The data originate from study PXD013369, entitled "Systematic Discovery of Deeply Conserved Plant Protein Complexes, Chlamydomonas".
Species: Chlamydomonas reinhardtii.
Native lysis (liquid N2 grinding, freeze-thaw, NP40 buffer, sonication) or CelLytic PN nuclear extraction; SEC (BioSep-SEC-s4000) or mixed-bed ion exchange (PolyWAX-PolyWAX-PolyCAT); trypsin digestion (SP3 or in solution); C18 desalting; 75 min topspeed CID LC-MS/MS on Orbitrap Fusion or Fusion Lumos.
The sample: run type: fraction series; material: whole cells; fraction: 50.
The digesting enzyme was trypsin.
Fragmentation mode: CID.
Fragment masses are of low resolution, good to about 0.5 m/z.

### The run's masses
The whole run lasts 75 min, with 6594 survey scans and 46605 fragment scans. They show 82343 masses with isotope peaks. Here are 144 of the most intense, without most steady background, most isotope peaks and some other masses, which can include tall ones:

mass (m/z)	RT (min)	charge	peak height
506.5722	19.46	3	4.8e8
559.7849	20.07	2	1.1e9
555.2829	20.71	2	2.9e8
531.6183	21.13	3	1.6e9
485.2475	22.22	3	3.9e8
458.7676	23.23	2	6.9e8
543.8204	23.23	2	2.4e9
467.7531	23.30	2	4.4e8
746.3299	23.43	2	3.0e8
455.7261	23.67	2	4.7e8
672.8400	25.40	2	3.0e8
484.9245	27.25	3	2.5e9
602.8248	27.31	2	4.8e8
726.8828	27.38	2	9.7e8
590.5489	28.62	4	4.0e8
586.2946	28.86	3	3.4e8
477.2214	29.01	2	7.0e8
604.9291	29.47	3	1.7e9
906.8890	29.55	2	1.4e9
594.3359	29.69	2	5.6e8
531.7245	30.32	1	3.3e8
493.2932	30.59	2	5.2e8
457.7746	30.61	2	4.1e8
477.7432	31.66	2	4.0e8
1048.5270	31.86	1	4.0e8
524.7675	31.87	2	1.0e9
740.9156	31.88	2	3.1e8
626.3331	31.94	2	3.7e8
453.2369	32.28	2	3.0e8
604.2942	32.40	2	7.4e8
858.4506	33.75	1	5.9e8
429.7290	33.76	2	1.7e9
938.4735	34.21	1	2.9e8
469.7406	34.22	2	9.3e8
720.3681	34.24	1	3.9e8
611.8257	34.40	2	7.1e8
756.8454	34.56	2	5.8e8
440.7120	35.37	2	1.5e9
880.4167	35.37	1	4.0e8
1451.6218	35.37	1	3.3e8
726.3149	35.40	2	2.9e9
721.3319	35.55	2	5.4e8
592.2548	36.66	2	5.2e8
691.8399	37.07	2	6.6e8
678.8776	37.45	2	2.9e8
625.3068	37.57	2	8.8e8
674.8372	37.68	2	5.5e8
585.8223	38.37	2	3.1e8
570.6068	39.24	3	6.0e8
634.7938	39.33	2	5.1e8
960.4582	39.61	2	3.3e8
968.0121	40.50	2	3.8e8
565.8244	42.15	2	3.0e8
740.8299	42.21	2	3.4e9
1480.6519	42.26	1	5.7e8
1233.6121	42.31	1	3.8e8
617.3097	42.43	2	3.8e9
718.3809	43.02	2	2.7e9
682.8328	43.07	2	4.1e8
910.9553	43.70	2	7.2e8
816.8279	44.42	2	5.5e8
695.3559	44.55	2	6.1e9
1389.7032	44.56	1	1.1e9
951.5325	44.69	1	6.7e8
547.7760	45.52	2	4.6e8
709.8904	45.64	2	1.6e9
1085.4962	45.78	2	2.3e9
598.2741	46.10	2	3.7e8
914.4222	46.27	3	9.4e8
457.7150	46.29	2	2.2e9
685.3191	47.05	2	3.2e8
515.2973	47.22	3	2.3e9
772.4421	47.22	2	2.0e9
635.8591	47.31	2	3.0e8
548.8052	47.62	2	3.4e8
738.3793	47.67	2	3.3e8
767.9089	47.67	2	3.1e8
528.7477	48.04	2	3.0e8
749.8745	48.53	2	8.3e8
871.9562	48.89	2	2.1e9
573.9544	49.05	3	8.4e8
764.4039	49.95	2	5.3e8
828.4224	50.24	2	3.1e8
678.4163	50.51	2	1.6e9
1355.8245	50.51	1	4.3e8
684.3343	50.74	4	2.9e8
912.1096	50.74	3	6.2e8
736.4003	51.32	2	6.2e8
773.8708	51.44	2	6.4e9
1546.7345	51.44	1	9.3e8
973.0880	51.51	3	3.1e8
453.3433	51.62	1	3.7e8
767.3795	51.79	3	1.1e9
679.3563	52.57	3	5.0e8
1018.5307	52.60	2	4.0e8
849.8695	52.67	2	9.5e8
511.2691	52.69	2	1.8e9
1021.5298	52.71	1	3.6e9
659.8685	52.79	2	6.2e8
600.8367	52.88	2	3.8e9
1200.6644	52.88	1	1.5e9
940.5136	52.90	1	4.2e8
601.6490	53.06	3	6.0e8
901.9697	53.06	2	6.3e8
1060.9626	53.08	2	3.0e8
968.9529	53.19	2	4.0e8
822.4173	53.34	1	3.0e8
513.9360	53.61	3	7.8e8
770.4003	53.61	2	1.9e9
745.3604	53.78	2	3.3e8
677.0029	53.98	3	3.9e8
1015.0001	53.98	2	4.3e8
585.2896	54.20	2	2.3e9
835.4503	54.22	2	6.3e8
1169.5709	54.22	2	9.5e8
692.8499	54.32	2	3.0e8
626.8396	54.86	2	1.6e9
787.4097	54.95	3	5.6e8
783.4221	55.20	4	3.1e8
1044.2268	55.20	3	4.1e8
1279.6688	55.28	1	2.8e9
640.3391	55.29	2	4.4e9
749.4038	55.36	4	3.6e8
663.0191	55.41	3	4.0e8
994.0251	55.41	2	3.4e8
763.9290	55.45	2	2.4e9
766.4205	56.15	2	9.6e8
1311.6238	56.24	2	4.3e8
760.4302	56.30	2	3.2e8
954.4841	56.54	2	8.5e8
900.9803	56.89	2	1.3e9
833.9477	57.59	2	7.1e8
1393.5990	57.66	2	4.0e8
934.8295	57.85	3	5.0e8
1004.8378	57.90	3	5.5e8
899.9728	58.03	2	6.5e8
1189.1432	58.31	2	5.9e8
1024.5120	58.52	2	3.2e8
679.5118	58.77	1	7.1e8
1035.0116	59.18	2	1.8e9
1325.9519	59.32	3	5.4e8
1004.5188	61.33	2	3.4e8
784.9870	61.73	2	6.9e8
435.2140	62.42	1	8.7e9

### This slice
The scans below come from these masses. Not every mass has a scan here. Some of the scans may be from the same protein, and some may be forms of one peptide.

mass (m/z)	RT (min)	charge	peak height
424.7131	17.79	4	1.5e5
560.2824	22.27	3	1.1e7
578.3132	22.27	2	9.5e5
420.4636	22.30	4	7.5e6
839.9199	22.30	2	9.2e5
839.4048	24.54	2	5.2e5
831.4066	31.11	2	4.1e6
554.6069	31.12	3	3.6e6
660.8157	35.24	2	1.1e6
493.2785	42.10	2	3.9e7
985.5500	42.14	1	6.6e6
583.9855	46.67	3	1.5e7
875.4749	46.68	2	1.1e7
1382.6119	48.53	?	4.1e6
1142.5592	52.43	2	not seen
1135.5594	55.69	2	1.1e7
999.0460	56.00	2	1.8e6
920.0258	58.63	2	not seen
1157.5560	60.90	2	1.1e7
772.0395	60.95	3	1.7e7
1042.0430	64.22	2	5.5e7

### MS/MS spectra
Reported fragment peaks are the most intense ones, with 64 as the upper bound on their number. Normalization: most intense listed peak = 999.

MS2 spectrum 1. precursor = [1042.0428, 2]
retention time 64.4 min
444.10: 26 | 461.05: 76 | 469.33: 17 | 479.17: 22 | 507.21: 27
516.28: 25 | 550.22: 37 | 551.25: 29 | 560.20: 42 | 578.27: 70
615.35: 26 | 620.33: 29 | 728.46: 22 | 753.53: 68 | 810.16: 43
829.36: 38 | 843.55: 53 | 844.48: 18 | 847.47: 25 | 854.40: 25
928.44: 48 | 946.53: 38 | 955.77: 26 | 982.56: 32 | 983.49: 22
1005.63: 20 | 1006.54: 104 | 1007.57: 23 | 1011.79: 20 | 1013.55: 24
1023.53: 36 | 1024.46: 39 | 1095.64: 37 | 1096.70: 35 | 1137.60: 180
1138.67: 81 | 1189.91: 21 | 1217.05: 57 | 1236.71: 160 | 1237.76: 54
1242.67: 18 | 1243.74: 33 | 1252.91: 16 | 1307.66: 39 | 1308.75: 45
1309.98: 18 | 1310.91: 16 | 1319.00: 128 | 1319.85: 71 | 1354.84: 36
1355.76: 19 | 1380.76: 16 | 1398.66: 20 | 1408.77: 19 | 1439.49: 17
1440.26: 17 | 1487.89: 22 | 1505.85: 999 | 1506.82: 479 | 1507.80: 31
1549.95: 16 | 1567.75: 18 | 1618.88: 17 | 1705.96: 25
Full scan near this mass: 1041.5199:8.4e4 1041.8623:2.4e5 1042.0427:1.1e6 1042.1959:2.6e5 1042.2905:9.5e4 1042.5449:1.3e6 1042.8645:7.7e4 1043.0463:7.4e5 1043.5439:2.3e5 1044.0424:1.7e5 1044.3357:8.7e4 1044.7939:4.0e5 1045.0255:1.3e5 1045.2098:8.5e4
Labelled peaks: 516.28 -> y_4; 615.35 -> y_5 +V; 728.46 -> y_6 +L; 843.55 -> y_7 +D; 1006.54 -> y_8 +Y; 1137.60 -> y_9 +M; 1236.71 -> y_10 +V; 1307.66 -> y_11 +A; 1505.85 -> y_13 +PT; 753.53 -> y_13++; 810.16 -> y_14++ +L; 1705.96 -> y_15 +S; 578.27 -> b_5; 847.47 -> b_8 +PTA; 946.53 -> b_9 +V; 1567.75 -> b_14; 1487.89 -> y_13-H2O; 560.20 -> b_5-H2O; 829.36 -> b_8-H2O; 928.44 -> b_9-H2O; 550.22 -> a_5; 844.48 -> y_7 13C; 1007.57 -> y_8 13C; 1138.67 -> y_9 13C; 1237.76 -> y_10 13C; 1506.82 -> y_13 13C
Candidate: YDVSLPTAVMYDLVEVLR (confident, 99%)
From: FAD-binding PCMH-type domain-containing protein (CHLRE_08g370550v5, A0A2K3DH85)

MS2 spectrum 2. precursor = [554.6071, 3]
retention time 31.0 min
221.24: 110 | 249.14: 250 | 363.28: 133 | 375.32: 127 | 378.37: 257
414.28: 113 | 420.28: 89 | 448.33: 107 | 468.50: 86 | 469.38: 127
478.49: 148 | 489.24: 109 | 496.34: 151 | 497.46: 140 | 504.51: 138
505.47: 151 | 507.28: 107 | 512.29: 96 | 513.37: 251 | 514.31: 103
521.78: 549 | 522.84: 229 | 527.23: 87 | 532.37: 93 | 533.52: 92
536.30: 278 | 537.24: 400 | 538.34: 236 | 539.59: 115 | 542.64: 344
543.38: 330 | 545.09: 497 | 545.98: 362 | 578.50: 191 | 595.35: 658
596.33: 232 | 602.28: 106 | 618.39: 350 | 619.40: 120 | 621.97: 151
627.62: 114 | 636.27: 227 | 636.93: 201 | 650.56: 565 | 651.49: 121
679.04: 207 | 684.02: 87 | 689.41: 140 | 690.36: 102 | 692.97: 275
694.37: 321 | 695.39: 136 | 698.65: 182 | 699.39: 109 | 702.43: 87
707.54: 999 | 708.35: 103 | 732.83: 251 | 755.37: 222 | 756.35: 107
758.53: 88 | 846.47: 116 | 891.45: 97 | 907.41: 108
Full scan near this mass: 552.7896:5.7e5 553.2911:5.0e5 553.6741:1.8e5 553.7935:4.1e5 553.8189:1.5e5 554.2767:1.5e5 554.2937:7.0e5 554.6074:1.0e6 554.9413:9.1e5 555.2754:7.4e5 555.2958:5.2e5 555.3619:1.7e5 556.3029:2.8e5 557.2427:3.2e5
Labelled peaks: 448.33 -> y_4; 618.39 -> y_6 +GI; 755.37 -> y_7 +H; 478.49 -> y_9++ +AE; 521.78 -> y_10++ +S; 578.50 -> y_11++ +I; 621.97 -> y_12++ +S; 650.56 -> y_13++ +G; 707.54 -> y_14++ +N; 249.14 -> b_2 +(-17.03)-QH; 363.28 -> b_3 +N; 420.28 -> b_4 +G; 507.28 -> b_5 +S; 907.41 -> b_9; 636.27 -> b_13++; 692.97 -> b_14++ +L; 758.53 -> b_15++ +M; 543.38 -> y_5-H2O; 489.24 -> b_5-H2O; 602.28 -> b_6-H2O; 689.41 -> b_7-H2O; 619.40 -> y_6 13C; 756.35 -> y_7 13C
Candidate: (-17.03)-QHNGSISAEHGIGLMK (confident, 99%)
From: FAD-binding PCMH-type domain-containing protein (CHLRE_08g370550v5, A0A2K3DH85)

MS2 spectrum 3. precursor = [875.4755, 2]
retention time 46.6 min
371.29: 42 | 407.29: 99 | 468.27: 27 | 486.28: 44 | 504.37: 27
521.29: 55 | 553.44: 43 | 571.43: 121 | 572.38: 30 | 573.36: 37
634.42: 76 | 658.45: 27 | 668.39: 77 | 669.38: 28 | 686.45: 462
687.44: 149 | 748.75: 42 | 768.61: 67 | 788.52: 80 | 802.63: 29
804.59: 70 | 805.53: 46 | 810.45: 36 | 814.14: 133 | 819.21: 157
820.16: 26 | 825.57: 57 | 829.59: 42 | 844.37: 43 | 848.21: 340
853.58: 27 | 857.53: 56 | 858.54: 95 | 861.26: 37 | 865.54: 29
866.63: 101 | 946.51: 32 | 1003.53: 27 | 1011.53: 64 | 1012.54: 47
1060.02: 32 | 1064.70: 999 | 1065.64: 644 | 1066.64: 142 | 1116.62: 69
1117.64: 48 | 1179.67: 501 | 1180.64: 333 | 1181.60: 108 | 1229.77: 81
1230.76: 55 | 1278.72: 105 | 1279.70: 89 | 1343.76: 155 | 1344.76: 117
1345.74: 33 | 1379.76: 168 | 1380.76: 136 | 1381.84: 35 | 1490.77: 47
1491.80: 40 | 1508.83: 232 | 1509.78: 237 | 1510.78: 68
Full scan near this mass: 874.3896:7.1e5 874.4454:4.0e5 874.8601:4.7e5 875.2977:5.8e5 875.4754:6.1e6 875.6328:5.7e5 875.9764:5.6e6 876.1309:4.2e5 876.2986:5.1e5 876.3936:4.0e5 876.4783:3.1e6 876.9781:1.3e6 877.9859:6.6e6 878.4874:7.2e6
Labelled peaks: 407.29 -> y_3 +PYK; 521.29 -> y_4 +N; 634.42 -> y_5 +L; 804.59 -> y_7 +GI; 1064.70 -> y_9 +PY; 1179.67 -> y_10 +D; 1278.72 -> y_11 +V; 1379.76 -> y_12 +T; 1508.83 -> y_13 +E; 819.21 -> y_14++ +K; 371.29 -> b_3 +IKE; 571.43 -> b_5 +TV; 686.45 -> b_6 +D; 946.51 -> b_8 +PY; 1003.53 -> b_9 +G; 1116.62 -> b_10 +I; 1229.77 -> b_11 +L; 1343.76 -> b_12 +N; 504.37 -> y_4-NH3; 1490.77 -> y_13-H2O; 553.44 -> b_5-H2O; 668.39 -> b_6-H2O; 658.45 -> a_6; 866.63 -> parent-H2O++; 572.38 -> b_5 13C; 687.44 -> b_6 13C; 805.53 -> y_7 13C; 1065.64 -> y_9 13C; 1117.64 -> b_10 13C; 1180.64 -> y_10 13C; 1230.76 -> b_11 13C; 1279.70 -> y_11 13C; 1344.76 -> b_12 13C; 1380.76 -> y_12 13C; 1509.78 -> y_13 13C
Candidate: IKETVDPYGILNPYK (confident, 99%)
From: FAD-binding PCMH-type domain-containing protein (CHLRE_08g370550v5, A0A2K3DH85)

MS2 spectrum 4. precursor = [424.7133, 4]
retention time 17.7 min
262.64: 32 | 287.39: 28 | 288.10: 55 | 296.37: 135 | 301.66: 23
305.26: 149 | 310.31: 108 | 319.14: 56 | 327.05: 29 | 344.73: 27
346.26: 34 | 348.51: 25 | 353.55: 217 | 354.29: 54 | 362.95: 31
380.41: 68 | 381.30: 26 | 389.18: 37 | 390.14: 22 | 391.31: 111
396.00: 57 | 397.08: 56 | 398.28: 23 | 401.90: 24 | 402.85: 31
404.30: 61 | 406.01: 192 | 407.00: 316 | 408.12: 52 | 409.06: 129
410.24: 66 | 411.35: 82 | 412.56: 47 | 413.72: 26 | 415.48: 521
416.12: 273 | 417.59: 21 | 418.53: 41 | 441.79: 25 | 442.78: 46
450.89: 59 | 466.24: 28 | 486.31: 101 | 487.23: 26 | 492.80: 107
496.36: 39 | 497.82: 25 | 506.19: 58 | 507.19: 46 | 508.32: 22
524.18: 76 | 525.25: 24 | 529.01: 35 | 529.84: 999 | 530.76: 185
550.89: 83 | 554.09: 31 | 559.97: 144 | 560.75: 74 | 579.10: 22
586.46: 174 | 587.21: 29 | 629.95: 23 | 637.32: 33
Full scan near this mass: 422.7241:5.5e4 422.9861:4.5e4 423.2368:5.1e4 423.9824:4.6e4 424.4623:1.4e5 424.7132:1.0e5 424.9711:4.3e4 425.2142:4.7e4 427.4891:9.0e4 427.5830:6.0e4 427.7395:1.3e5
Labelled peaks: 407.00 -> y_3 +LM(+15.99)K; 486.31 -> y_9++; 529.84 -> y_10++ +S; 586.46 -> y_11++ +I; 391.31 -> y_11+++; 524.18 -> b_5; 637.32 -> b_6 +I; 559.97 -> b_11++; 411.35 -> b_12+++ +I; 550.89 -> b_11-H2O++; 408.12 -> y_3 13C; 525.25 -> b_5 13C
Candidate: QHNGSISAEHGIGLM(+15.99)K with an M+1 precursor (confident, 99%)
From: FAD-binding PCMH-type domain-containing protein (CHLRE_08g370550v5, A0A2K3DH85)

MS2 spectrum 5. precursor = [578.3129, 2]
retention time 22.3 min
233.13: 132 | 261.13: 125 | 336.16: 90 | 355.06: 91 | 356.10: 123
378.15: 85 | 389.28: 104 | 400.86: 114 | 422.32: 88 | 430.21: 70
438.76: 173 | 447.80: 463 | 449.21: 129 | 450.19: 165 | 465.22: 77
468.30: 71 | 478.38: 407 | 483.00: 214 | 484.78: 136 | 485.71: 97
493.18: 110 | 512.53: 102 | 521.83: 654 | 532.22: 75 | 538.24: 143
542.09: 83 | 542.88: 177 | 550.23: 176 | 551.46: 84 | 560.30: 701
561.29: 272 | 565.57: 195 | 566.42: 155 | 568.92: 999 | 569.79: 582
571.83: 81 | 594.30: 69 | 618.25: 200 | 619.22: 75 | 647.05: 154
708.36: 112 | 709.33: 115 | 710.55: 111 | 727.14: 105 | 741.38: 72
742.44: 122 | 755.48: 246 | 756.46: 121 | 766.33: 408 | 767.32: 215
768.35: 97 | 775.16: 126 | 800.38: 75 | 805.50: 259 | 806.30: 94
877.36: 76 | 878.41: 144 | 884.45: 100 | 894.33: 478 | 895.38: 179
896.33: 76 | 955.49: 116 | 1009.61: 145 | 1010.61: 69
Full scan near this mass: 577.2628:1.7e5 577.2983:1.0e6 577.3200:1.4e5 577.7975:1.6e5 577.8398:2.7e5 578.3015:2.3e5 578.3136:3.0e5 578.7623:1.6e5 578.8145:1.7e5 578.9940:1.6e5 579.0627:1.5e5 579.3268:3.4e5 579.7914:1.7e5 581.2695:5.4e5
Compared with scan 2, the neutral mass is about 506.19 Da lighter. The peaks in common include scan 2's y_6, y_7, y_9++ and y_10++.
Labelled peaks: 618.25 -> y_6; 755.48 -> y_7 +H; 378.15 -> y_7++; 884.45 -> y_8 +E; 955.49 -> y_9 +A; 478.38 -> y_9++; 521.83 -> y_10++ +S; 538.24 -> b_5; 708.36 -> b_7 +GI; 878.41 -> b_9 +GL; 1009.61 -> b_10 +M; 430.21 -> y_4-H2O; 568.92 -> parent-H2O++; 619.22 -> y_6 13C; 756.46 -> y_7 13C; 1010.61 -> b_10 13C
Candidate: ISAEHGIGLMK (confident, 99%)
From: FAD-binding PCMH-type domain-containing protein (CHLRE_08g370550v5, A0A2K3DH85)

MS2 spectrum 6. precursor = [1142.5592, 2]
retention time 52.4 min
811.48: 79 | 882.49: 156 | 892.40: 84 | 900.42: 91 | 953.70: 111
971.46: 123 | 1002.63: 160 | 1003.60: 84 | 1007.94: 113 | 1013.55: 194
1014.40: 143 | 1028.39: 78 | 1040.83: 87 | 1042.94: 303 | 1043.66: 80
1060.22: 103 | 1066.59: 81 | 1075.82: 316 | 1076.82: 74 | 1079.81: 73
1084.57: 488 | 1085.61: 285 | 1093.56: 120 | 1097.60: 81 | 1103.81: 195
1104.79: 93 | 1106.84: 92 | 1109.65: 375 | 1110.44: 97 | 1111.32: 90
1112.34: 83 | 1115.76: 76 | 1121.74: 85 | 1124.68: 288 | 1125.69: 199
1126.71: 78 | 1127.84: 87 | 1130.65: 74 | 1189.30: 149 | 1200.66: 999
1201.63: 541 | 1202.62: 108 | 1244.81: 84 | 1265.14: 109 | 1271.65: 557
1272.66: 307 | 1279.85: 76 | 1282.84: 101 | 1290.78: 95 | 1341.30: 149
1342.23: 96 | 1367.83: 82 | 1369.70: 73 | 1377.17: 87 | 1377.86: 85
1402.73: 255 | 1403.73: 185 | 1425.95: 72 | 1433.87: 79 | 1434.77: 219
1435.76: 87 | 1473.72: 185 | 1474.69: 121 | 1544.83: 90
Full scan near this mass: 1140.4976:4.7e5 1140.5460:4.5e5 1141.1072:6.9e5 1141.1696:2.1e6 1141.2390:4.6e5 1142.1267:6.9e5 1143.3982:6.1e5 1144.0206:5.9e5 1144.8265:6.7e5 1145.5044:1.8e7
Labelled peaks: 1002.63 -> y_10; 1200.66 -> y_12 +PT; 1271.65 -> y_13 +A; 1402.73 -> y_14 +M; 1473.72 -> y_15 +A; 1544.83 -> y_16 +A; 1042.94 -> y_21++; 811.48 -> b_8; 882.49 -> b_9 +A; 1013.55 -> b_10 +M; 1084.57 -> b_11 +A; 1066.59 -> b_11-H2O; 1003.60 -> y_10 13C; 1014.40 -> b_10 13C; 1201.63 -> y_12 13C; 1272.66 -> y_13 13C; 1403.73 -> y_14 13C; 1474.69 -> y_15 13C
Candidate: ISPEELAAAMAPTPADSATSTPR (probable, 90%)
From: Protein transport protein sec16 (CHLRE_01g008850v5, A0A2K3E5D5)

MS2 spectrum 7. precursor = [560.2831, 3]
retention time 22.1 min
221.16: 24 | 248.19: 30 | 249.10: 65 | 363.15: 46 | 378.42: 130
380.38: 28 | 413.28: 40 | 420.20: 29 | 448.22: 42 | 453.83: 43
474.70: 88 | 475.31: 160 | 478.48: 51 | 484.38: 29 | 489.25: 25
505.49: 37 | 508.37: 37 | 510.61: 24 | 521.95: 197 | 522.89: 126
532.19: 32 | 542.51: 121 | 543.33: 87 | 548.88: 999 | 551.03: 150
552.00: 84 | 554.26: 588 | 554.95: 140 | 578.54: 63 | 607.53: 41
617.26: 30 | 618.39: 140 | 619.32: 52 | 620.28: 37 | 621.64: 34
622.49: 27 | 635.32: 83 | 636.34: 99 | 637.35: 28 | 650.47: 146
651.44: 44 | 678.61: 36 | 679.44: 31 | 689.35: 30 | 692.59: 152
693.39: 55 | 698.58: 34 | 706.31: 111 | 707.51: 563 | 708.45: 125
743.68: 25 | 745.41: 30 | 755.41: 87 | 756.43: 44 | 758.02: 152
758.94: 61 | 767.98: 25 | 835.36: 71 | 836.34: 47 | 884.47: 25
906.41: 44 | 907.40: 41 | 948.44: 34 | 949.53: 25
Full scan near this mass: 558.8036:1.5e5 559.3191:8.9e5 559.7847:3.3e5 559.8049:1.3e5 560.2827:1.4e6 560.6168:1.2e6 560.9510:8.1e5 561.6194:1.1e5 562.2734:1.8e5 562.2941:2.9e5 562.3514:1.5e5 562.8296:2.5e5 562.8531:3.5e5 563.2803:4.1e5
Relative to scan 2, the neutral mass is about 17.03 Da heavier. The peaks in common include that scan's y_4, y_6, y_7, y_9++, y_10++, y_11++, y_13++ and y_14++.
Labelled peaks: 448.22 -> y_4; 618.39 -> y_6 +GI; 755.41 -> y_7 +H; 378.42 -> y_7++; 884.47 -> y_8 +E; 478.48 -> y_9++ +A; 521.95 -> y_10++ +S; 578.54 -> y_11++ +I; 650.47 -> y_13++ +GS; 707.51 -> y_14++ +N; 248.19 -> b_2-H2O; 249.10 -> b_2-NH3; 420.20 -> b_4-NH3; 706.31 -> b_7-H2O; 551.03 -> b_11-H2O++; 692.59 -> b_14-H2O++; 758.02 -> b_15-H2O++; 554.26 -> parent-H2O+++; 756.43 -> y_7 13C
Candidate: QHNGSISAEHGIGLMK (confident, 99%)
From: FAD-binding PCMH-type domain-containing protein (CHLRE_08g370550v5, A0A2K3DH85)

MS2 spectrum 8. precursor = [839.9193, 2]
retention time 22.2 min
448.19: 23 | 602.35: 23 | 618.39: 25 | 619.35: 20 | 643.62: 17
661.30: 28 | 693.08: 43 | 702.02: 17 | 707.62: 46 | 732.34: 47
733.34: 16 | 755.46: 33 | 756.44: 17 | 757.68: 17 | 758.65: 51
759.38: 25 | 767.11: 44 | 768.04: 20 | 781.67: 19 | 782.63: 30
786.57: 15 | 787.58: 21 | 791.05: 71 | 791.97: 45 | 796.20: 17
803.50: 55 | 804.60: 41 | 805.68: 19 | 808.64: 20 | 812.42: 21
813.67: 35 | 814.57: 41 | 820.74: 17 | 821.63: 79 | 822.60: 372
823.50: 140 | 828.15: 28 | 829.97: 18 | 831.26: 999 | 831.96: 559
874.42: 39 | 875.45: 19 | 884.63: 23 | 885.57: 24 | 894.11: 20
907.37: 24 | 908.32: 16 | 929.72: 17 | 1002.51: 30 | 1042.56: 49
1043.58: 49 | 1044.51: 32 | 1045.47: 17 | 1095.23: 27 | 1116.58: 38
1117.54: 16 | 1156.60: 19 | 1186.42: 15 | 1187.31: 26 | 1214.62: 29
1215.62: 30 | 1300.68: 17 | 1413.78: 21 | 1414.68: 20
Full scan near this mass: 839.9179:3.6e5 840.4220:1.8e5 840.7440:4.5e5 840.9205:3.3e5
Same neutral mass as scan 7, at another charge and at about the same time. The peaks in common include that scan's y_4, y_6, y_7 and y_8.
Labelled peaks: 448.19 -> y_4; 618.39 -> y_6 +GI; 755.46 -> y_7 +H; 884.63 -> y_8 +E; 1042.56 -> y_10 +SA; 1413.78 -> y_14; 907.37 -> b_9-NH3; 1043.58 -> b_10-H2O; 1214.62 -> b_12-NH3; 831.26 -> parent-H2O++; 756.44 -> y_7 13C; 908.32 -> b_9-NH3 13C; 1414.68 -> y_14 13C
Candidate: QHNGSISAEHGIGLMK (probable, 90%)
From: FAD-binding PCMH-type domain-containing protein (CHLRE_08g370550v5, A0A2K3DH85)

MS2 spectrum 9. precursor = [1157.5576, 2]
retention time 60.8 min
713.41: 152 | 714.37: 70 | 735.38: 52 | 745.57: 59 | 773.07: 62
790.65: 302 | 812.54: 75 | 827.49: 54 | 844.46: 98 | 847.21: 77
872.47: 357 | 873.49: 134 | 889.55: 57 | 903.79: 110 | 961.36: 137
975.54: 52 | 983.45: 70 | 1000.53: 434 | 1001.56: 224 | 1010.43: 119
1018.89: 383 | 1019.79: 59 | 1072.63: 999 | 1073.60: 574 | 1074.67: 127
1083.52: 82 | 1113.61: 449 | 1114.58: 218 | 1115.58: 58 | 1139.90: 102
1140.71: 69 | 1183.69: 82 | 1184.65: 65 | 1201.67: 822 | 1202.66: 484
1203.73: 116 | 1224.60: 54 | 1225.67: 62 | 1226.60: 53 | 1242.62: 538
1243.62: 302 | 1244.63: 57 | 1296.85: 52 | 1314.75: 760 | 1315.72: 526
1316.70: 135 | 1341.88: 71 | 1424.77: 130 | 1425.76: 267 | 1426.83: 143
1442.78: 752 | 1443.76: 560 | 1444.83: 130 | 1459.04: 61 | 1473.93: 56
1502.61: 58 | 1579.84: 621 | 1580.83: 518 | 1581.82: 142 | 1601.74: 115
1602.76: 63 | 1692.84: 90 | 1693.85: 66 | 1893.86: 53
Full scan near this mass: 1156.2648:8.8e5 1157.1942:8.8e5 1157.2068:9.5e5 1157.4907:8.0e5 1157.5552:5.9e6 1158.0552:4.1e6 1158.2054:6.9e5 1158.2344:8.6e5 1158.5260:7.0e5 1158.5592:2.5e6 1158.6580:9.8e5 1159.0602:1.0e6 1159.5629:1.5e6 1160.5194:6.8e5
Labelled peaks: 713.41 -> y_5; 812.54 -> y_6 +V; 975.54 -> y_7 +Y; 1072.63 -> y_8 +P; 1201.67 -> y_9 +E; 1314.75 -> y_10 +I; 1442.78 -> y_11 +Q; 1579.84 -> y_12 +H; 790.65 -> y_12++; 1692.84 -> y_13 +L; 847.21 -> y_13++; 903.79 -> y_14++ +L; 961.36 -> y_15++ +D; 1018.89 -> y_16++ +D; 735.38 -> b_6; 872.47 -> b_7 +H; 1000.53 -> b_8 +Q; 1113.61 -> b_9 +I; 1242.62 -> b_10 +E; 1502.61 -> b_12 +PY; 1601.74 -> b_13 +V; 1893.86 -> b_15 +YE; 1183.69 -> y_9-H2O; 1296.85 -> y_10-H2O; 1424.77 -> y_11-H2O; 1425.76 -> y_11-NH3; 983.45 -> b_8-NH3; 1224.60 -> b_10-H2O; 1225.67 -> b_10-NH3; 844.46 -> a_7; 714.37 -> y_5 13C; 873.49 -> b_7 13C; 1001.56 -> b_8 13C; 1073.60 -> y_8 13C; 1114.58 -> b_9 13C; 1202.66 -> y_9 13C; 1226.60 -> b_10-NH3 13C; 1243.62 -> b_10 13C; 1315.72 -> y_10 13C; 1426.83 -> y_11-NH3 13C; 1443.76 -> y_11 13C; 1580.83 -> y_12 13C; 1602.76 -> b_13 13C; 1693.85 -> y_13 13C
Candidate: YDDDLLHQIEPYVYEFVR (confident, 99%)
From: FAD-binding PCMH-type domain-containing protein (CHLRE_08g370550v5, A0A2K3DH85)

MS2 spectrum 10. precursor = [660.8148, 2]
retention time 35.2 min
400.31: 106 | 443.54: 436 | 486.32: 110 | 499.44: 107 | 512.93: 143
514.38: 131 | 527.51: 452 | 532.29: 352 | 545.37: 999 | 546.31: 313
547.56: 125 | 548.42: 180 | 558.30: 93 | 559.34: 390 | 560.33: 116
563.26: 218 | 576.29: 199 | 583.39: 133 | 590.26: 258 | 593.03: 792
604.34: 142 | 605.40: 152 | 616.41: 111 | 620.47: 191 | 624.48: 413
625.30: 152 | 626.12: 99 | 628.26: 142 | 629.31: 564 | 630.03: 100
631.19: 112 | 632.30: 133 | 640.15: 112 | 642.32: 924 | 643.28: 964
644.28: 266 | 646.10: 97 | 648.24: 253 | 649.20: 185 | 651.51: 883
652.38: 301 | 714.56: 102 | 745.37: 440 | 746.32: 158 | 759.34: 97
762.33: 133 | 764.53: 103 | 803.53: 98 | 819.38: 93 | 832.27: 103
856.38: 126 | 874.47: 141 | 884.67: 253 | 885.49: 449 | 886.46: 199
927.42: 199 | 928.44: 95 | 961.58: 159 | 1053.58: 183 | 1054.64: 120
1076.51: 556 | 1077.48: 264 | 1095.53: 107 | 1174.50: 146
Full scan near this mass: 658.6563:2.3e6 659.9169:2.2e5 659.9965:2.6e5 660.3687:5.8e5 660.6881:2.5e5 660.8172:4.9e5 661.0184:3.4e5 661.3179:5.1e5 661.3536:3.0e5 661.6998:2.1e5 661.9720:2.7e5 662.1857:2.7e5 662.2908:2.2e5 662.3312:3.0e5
Labelled peaks: 559.34 -> y_5; 745.37 -> y_6 +W; 874.47 -> y_7 +E; 961.58 -> y_8 +S; 1076.51 -> y_9 +D; 604.34 -> y_10++ +M; 576.29 -> b_5; 762.33 -> b_6 +W; 819.38 -> b_7 +G; 1174.50 -> b_10 +QQV; 558.30 -> b_5-H2O; 651.51 -> parent-H2O++; 560.33 -> y_5 13C; 746.32 -> y_6 13C; 1077.48 -> y_9 13C
Candidate: IMDSEWGQQVK (confident, 99%)
From: indole-3-glycerol-phosphate synthase (CHLRE_13g602350v5, A0A2K3D197)

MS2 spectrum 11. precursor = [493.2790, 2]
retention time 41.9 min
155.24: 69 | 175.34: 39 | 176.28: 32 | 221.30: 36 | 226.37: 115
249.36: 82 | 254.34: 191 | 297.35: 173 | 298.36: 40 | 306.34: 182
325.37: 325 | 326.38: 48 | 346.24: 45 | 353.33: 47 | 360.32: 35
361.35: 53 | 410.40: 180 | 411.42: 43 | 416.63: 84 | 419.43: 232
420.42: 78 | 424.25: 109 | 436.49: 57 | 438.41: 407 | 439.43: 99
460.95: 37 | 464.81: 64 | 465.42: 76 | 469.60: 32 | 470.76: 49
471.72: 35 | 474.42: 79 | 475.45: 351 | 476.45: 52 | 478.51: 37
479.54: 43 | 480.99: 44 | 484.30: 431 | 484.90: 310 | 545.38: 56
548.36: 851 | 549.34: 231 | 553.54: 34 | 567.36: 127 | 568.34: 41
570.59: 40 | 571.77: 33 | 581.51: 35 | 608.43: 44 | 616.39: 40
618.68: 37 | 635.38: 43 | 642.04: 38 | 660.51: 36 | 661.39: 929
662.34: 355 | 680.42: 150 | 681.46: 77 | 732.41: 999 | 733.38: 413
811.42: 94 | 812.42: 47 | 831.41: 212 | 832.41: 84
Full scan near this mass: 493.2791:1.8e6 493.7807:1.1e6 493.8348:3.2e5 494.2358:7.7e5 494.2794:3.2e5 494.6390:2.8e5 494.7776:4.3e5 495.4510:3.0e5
Labelled peaks: 175.34 -> y_1 +R; 306.34 -> y_2 +M; 419.43 -> y_3 +L; 548.36 -> y_4 +E; 661.39 -> y_5 +I; 732.41 -> y_6 +A; 831.41 -> y_7 +V; 416.63 -> y_7++; 155.24 -> b_2 +GP; 254.34 -> b_3 +V; 325.37 -> b_4 +A; 438.41 -> b_5 +I; 567.36 -> b_6 +E; 680.42 -> b_7 +L; 811.42 -> b_8 +M; 226.37 -> a_3; 410.40 -> a_5; 484.30 -> parent-H2O++; 439.43 -> b_5 13C; 568.34 -> b_6 13C; 662.34 -> y_5 13C; 681.46 -> b_7 13C; 733.38 -> y_6 13C; 812.42 -> b_8 13C; 832.41 -> y_7 13C
Candidate: GPVAIELMR (confident, 99%)
From: FAD-binding PCMH-type domain-containing protein (CHLRE_08g370550v5, A0A2K3DH85)

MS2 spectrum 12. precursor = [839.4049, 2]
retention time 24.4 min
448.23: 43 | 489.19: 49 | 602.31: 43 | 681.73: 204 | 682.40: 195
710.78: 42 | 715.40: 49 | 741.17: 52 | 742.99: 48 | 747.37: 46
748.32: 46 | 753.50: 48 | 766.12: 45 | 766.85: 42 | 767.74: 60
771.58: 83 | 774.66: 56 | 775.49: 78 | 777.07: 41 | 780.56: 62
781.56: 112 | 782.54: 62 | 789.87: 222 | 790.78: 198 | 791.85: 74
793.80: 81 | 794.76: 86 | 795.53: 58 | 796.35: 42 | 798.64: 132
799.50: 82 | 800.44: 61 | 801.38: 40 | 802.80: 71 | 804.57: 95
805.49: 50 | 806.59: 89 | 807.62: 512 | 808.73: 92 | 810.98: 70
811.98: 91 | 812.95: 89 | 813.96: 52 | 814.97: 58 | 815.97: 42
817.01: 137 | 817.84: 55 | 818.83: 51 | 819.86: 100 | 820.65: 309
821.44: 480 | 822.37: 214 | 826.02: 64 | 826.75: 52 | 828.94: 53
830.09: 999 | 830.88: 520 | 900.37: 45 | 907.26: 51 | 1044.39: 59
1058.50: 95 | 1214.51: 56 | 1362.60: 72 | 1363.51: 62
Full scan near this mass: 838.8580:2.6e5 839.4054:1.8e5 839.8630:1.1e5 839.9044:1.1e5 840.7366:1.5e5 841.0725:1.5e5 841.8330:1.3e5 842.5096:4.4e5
Relative to scan 2, this peptide measures about 16.00 Da heavier. Recurring here: scan 2's b_9. Moved by the same mass, divided by the ion's charge: that scan's y_7 to 771.58, y_14++ to 715.40.
Labelled peaks: 771.58 -> y_7; 900.37 -> y_8 +E; 1058.50 -> y_10 +SA; 715.40 -> y_14++; 907.26 -> b_9; 1044.39 -> b_10 +H; 1214.51 -> b_12 +GI; 753.50 -> y_7-H2O; 489.19 -> b_5-H2O; 602.31 -> b_6-H2O; 830.09 -> parent-H2O++
Candidate: (-17.03)-QHNGSISAEHGIGLM(+15.99)K (probable, 90%)
From: FAD-binding PCMH-type domain-containing protein (CHLRE_08g370550v5, A0A2K3DH85)

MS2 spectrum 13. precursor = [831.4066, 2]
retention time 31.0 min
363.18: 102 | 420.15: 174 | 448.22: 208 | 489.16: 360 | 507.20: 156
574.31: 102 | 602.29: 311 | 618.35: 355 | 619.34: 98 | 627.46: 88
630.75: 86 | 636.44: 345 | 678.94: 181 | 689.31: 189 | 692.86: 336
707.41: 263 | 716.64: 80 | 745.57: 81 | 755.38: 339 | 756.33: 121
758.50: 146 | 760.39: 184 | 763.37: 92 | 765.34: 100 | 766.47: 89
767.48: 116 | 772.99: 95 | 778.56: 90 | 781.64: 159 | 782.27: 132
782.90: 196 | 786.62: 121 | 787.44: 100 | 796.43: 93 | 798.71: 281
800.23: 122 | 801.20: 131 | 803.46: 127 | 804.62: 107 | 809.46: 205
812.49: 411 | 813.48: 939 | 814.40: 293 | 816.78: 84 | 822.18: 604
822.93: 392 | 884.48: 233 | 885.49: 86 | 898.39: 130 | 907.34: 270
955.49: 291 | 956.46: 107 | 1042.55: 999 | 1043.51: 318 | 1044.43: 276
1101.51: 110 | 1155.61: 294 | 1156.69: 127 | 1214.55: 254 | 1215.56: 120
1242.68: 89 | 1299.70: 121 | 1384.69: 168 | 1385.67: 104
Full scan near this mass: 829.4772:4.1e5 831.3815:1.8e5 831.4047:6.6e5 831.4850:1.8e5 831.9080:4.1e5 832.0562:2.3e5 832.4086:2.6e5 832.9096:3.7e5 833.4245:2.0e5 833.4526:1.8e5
Same neutral mass as scan 2, at another charge and at about the same time. The peaks in common include that scan's b_5, b_9, b_13++, b_14++, b_15++, y_4, y_6 and y_7.
Labelled peaks: 448.22 -> y_4; 618.35 -> y_6 +GI; 755.38 -> y_7 +H; 884.48 -> y_8 +E; 955.49 -> y_9 +A; 1042.55 -> y_10 +S; 1155.61 -> y_11 +I; 1242.68 -> y_12 +S; 1299.70 -> y_13 +G; 363.18 -> b_3 +(-17.03)-QHN; 420.15 -> b_4 +G; 507.20 -> b_5 +S; 907.34 -> b_9; 1101.51 -> b_11 +HG; 1214.55 -> b_12 +I; 636.44 -> b_13++ +G; 1384.69 -> b_14 +L; 692.86 -> b_14++; 758.50 -> b_15++ +M; 489.16 -> b_5-H2O; 602.29 -> b_6-H2O; 689.31 -> b_7-H2O; 760.39 -> b_8-H2O; 707.41 -> b_7 or y_14++; 822.18 -> parent-H2O++; 619.34 -> y_6 13C; 756.33 -> y_7 13C; 885.49 -> y_8 13C; 956.46 -> y_9 13C; 1043.51 -> y_10 13C; 1156.69 -> y_11 13C; 1215.56 -> b_12 13C; 1385.67 -> b_14 13C
Candidate: (-17.03)-QHNGSISAEHGIGLMK (confident, 99%)
From: FAD-binding PCMH-type domain-containing protein (CHLRE_08g370550v5, A0A2K3DH85)

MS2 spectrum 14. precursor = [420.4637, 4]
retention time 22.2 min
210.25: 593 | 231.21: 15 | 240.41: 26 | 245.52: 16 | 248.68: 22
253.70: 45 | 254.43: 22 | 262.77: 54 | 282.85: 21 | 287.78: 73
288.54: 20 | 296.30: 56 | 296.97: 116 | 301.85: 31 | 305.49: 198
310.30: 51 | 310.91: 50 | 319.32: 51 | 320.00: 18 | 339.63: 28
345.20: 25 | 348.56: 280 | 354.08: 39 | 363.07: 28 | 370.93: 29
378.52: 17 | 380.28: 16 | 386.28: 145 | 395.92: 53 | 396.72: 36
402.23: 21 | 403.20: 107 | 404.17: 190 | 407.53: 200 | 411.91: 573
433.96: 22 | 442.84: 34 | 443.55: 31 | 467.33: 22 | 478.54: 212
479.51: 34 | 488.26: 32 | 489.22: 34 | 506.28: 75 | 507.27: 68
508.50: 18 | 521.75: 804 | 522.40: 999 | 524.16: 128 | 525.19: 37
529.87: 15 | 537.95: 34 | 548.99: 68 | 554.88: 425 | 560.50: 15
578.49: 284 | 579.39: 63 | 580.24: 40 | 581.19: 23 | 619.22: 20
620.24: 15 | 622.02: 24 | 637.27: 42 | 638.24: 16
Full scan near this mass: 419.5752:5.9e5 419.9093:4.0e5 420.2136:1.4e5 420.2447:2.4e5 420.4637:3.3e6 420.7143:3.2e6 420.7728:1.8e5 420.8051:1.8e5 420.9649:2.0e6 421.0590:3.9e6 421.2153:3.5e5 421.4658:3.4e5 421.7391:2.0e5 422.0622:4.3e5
Same neutral mass as scan 7, in a different charge state and at about the same time. The peaks in common include that scan's y_9++, y_10++ and y_11++.
Labelled peaks: 478.54 -> y_9++; 521.75 -> y_10++ +S; 578.49 -> y_11++ +I; 386.28 -> y_11+++; 524.16 -> b_5; 637.27 -> b_6 +I; 348.56 -> y_10+++ or b_10-H2O+++; 525.19 -> b_5 13C; 638.24 -> b_6 13C
Candidate: QHNGSISAEHGIGLMK (confident, 99%)
From: FAD-binding PCMH-type domain-containing protein (CHLRE_08g370550v5, A0A2K3DH85)

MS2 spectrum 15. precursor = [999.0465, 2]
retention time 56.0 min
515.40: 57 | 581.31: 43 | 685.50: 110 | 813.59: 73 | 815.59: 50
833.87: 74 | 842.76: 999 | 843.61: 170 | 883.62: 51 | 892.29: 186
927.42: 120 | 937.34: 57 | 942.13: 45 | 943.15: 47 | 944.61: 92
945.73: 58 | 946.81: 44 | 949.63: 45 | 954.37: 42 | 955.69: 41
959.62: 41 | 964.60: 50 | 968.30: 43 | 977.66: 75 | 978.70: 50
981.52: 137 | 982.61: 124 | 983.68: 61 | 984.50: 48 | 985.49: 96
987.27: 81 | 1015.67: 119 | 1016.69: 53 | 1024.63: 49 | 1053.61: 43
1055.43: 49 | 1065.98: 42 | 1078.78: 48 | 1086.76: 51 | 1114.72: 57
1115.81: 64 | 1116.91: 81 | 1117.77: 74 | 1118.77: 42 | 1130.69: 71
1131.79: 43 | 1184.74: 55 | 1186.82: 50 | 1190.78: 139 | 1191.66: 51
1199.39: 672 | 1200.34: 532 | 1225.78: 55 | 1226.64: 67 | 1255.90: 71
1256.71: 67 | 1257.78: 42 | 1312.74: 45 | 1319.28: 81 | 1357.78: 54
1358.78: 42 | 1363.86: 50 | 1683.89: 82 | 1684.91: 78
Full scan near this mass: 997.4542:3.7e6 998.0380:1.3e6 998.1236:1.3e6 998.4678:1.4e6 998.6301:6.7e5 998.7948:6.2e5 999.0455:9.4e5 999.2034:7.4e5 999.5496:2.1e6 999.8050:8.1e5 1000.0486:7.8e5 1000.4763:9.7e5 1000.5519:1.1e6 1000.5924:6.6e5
Labelled peaks: 515.40 -> y_4; 685.50 -> y_6 +GL; 813.59 -> y_7 +Q; 944.61 -> y_8 +M; 1015.67 -> y_9 +A; 1114.72 -> y_10 +V; 1357.78 -> y_12 +NE; 1683.89 -> y_16; 842.76 -> y_16++; 892.29 -> y_17++ +V; 883.62 -> b_9; 982.61 -> b_10 +V; 1053.61 -> b_11 +A; 1184.74 -> b_12 +M; 1312.74 -> b_13 +Q; 1225.78 -> y_11-H2O; 1226.64 -> y_11-NH3; 964.60 -> b_10-H2O; 945.73 -> y_8 13C; 983.68 -> b_10 13C; 1016.69 -> y_9 13C; 1358.78 -> y_12 13C; 1684.91 -> y_16 13C
Candidate: TLVPASANEVAMQGLNLLR (confident, 99%)
From: PCI domain-containing protein (CHLRE_17g708300v5, A0A2K3CPH2)

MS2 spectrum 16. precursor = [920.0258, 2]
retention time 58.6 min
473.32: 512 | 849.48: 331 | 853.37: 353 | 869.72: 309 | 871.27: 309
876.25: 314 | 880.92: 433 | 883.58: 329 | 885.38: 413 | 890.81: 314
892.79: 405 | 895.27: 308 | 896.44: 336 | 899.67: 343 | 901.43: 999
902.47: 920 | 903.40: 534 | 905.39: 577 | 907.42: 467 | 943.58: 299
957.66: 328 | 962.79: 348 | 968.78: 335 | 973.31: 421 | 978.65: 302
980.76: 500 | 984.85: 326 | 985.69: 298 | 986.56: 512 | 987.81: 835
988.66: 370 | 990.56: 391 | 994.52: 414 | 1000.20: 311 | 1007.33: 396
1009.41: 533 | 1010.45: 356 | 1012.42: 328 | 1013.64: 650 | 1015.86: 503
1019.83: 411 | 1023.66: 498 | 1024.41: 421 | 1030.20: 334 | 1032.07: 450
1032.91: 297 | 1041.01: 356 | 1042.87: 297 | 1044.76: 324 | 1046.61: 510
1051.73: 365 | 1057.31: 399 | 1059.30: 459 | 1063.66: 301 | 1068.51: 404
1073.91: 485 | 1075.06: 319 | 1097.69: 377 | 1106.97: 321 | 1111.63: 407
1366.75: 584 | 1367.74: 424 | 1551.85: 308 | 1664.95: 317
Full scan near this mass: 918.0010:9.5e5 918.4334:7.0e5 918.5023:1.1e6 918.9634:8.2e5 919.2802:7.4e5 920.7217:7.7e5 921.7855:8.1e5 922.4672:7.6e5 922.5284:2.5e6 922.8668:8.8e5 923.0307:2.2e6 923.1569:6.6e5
Labelled peaks: -
Candidate: no confident match

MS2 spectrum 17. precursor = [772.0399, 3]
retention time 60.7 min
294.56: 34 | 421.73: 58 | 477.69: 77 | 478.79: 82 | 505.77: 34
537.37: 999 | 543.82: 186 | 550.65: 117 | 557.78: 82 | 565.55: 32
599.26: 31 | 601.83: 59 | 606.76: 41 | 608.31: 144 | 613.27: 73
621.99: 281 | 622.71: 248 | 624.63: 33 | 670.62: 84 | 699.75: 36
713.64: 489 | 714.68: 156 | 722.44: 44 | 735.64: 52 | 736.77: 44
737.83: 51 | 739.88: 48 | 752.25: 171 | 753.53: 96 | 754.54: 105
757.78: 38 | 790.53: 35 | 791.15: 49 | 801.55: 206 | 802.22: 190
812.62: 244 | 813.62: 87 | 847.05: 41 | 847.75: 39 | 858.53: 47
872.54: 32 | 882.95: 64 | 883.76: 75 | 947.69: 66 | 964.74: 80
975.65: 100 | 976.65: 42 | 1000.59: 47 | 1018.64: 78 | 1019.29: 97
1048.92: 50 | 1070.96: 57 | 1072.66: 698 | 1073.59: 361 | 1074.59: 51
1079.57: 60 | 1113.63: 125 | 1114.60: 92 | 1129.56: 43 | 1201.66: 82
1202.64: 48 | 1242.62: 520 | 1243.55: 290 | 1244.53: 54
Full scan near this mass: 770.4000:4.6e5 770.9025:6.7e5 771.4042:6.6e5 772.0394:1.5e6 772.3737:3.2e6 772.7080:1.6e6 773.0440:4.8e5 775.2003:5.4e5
The same neutral mass as scan 9, in a different charge state and at about the same time. Recurring here: that scan's y_5, y_6, y_7, y_8, y_9, y_12++, y_13++ and y_16++.
Labelled peaks: 550.65 -> y_4; 713.64 -> y_5 +Y; 812.62 -> y_6 +V; 975.65 -> y_7 +Y; 1072.66 -> y_8 +P; 1201.66 -> y_9 +E; 790.53 -> y_12++ +HQI; 847.05 -> y_13++ +L; 1018.64 -> y_16++ +DDL; 735.64 -> b_6; 872.54 -> b_7 +H; 1000.59 -> b_8 +Q; 1113.63 -> b_9 +I; 1242.62 -> b_10 +E; 621.99 -> b_10++; 670.62 -> b_11++ +P; 752.25 -> b_12++ +Y; 801.55 -> b_13++ +V; 947.69 -> b_15++ +YE; 714.68 -> y_5 13C; 813.62 -> y_6 13C; 976.65 -> y_7 13C; 1073.59 -> y_8 13C; 1114.60 -> b_9 13C; 1202.64 -> y_9 13C; 1243.55 -> b_10 13C
Candidate: YDDDLLHQIEPYVYEFVR (confident, 99%)
From: FAD-binding PCMH-type domain-containing protein (CHLRE_08g370550v5, A0A2K3DH85)

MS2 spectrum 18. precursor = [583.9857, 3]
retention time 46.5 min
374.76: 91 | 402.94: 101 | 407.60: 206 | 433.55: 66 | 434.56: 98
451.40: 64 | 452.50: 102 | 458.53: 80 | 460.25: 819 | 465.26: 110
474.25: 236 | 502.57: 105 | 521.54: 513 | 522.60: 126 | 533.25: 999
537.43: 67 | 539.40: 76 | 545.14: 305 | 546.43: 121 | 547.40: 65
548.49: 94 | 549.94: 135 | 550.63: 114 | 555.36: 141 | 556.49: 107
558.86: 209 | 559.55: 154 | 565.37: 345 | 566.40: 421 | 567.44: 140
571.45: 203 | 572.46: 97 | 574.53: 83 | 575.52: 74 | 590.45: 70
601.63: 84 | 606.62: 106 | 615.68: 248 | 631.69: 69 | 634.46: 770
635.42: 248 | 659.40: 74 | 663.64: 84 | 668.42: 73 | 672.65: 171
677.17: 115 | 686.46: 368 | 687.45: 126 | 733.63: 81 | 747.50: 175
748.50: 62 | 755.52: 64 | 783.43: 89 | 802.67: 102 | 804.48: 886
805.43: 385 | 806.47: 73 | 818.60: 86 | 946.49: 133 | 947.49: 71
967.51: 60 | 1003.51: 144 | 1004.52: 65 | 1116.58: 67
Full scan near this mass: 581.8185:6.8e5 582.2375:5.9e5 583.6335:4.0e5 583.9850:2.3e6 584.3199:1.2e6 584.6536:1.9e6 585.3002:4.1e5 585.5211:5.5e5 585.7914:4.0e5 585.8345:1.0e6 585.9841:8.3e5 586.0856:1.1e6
The same neutral mass as scan 3, at another charge and at about the same time. Recurring here: scan 3's b_5, b_6, b_8, b_9, b_10, y_4, y_5 and y_7.
Labelled peaks: 521.54 -> y_4; 634.46 -> y_5 +L; 747.50 -> y_6 +I; 804.48 -> y_7 +G; 402.94 -> y_7++; 967.51 -> y_8 +Y; 533.25 -> y_9++ +P; 590.45 -> y_10++ +D; 571.45 -> b_5; 686.46 -> b_6 +D; 783.43 -> b_7 +P; 946.49 -> b_8 +Y; 1003.51 -> b_9 +G; 502.57 -> b_9++; 1116.58 -> b_10 +I; 558.86 -> b_10++; 615.68 -> b_11++ +L; 672.65 -> b_12++ +N; 802.67 -> b_14++ +PY; 668.42 -> b_6-H2O; 549.94 -> b_10-H2O++; 606.62 -> b_11-H2O++; 663.64 -> b_12-H2O++; 522.60 -> y_4 13C; 572.46 -> b_5 13C; 635.42 -> y_5 13C; 687.45 -> b_6 13C; 748.50 -> y_6 13C; 805.43 -> y_7 13C; 947.49 -> b_8 13C; 1004.52 -> b_9 13C
Candidate: IKETVDPYGILNPYK (confident, 99%)
From: FAD-binding PCMH-type domain-containing protein (CHLRE_08g370550v5, A0A2K3DH85)

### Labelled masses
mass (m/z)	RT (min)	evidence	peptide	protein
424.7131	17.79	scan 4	QHNGSISAEHGIGLM(+15.99)K with an M+1 precursor	FAD-binding PCMH-type domain-containing protein (A0A2K3DH85)
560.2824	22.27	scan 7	QHNGSISAEHGIGLMK	FAD-binding PCMH-type domain-containing protein (A0A2K3DH85)
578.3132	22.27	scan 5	ISAEHGIGLMK	FAD-binding PCMH-type domain-containing protein (A0A2K3DH85)
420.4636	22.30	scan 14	QHNGSISAEHGIGLMK	FAD-binding PCMH-type domain-containing protein (A0A2K3DH85)
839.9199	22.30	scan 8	QHNGSISAEHGIGLMK	FAD-binding PCMH-type domain-containing protein (A0A2K3DH85)
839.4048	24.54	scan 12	(-17.03)-QHNGSISAEHGIGLM(+15.99)K	FAD-binding PCMH-type domain-containing protein (A0A2K3DH85)
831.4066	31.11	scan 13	(-17.03)-QHNGSISAEHGIGLMK	FAD-binding PCMH-type domain-containing protein (A0A2K3DH85)
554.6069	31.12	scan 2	(-17.03)-QHNGSISAEHGIGLMK	FAD-binding PCMH-type domain-containing protein (A0A2K3DH85)
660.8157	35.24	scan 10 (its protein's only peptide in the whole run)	IMDSEWGQQVK	indole-3-glycerol-phosphate synthase (A0A2K3D197) (rests on one peptide)
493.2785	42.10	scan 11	GPVAIELMR	FAD-binding PCMH-type domain-containing protein (A0A2K3DH85)
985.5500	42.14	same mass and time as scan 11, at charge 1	GPVAIELMR	FAD-binding PCMH-type domain-containing protein (A0A2K3DH85)
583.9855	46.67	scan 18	IKETVDPYGILNPYK	FAD-binding PCMH-type domain-containing protein (A0A2K3DH85)
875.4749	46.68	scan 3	IKETVDPYGILNPYK	FAD-binding PCMH-type domain-containing protein (A0A2K3DH85)
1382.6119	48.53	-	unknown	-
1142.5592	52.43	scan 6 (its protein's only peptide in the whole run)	ISPEELAAAMAPTPADSATSTPR	Protein transport protein sec16 (A0A2K3E5D5) (rests on one peptide)
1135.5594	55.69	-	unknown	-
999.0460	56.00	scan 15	TLVPASANEVAMQGLNLLR	PCI domain-containing protein (A0A2K3CPH2)
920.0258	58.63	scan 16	unknown	-
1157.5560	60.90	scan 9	YDDDLLHQIEPYVYEFVR	FAD-binding PCMH-type domain-containing protein (A0A2K3DH85)
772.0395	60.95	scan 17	YDDDLLHQIEPYVYEFVR	FAD-binding PCMH-type domain-containing protein (A0A2K3DH85)
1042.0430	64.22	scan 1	YDVSLPTAVMYDLVEVLR	FAD-binding PCMH-type domain-containing protein (A0A2K3DH85)

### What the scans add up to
- Scans 1, 2, 3, 4, 5, 7, 8, 9, 11, 12, 13, 14, 17 and 18: 6 peptides of FAD-binding PCMH-type domain-containing protein (CHLRE_08g370550v5, A0A2K3DH85). These scans cover residues 440-457, 525-558, 567-575 and 577-591 of its 596 residues.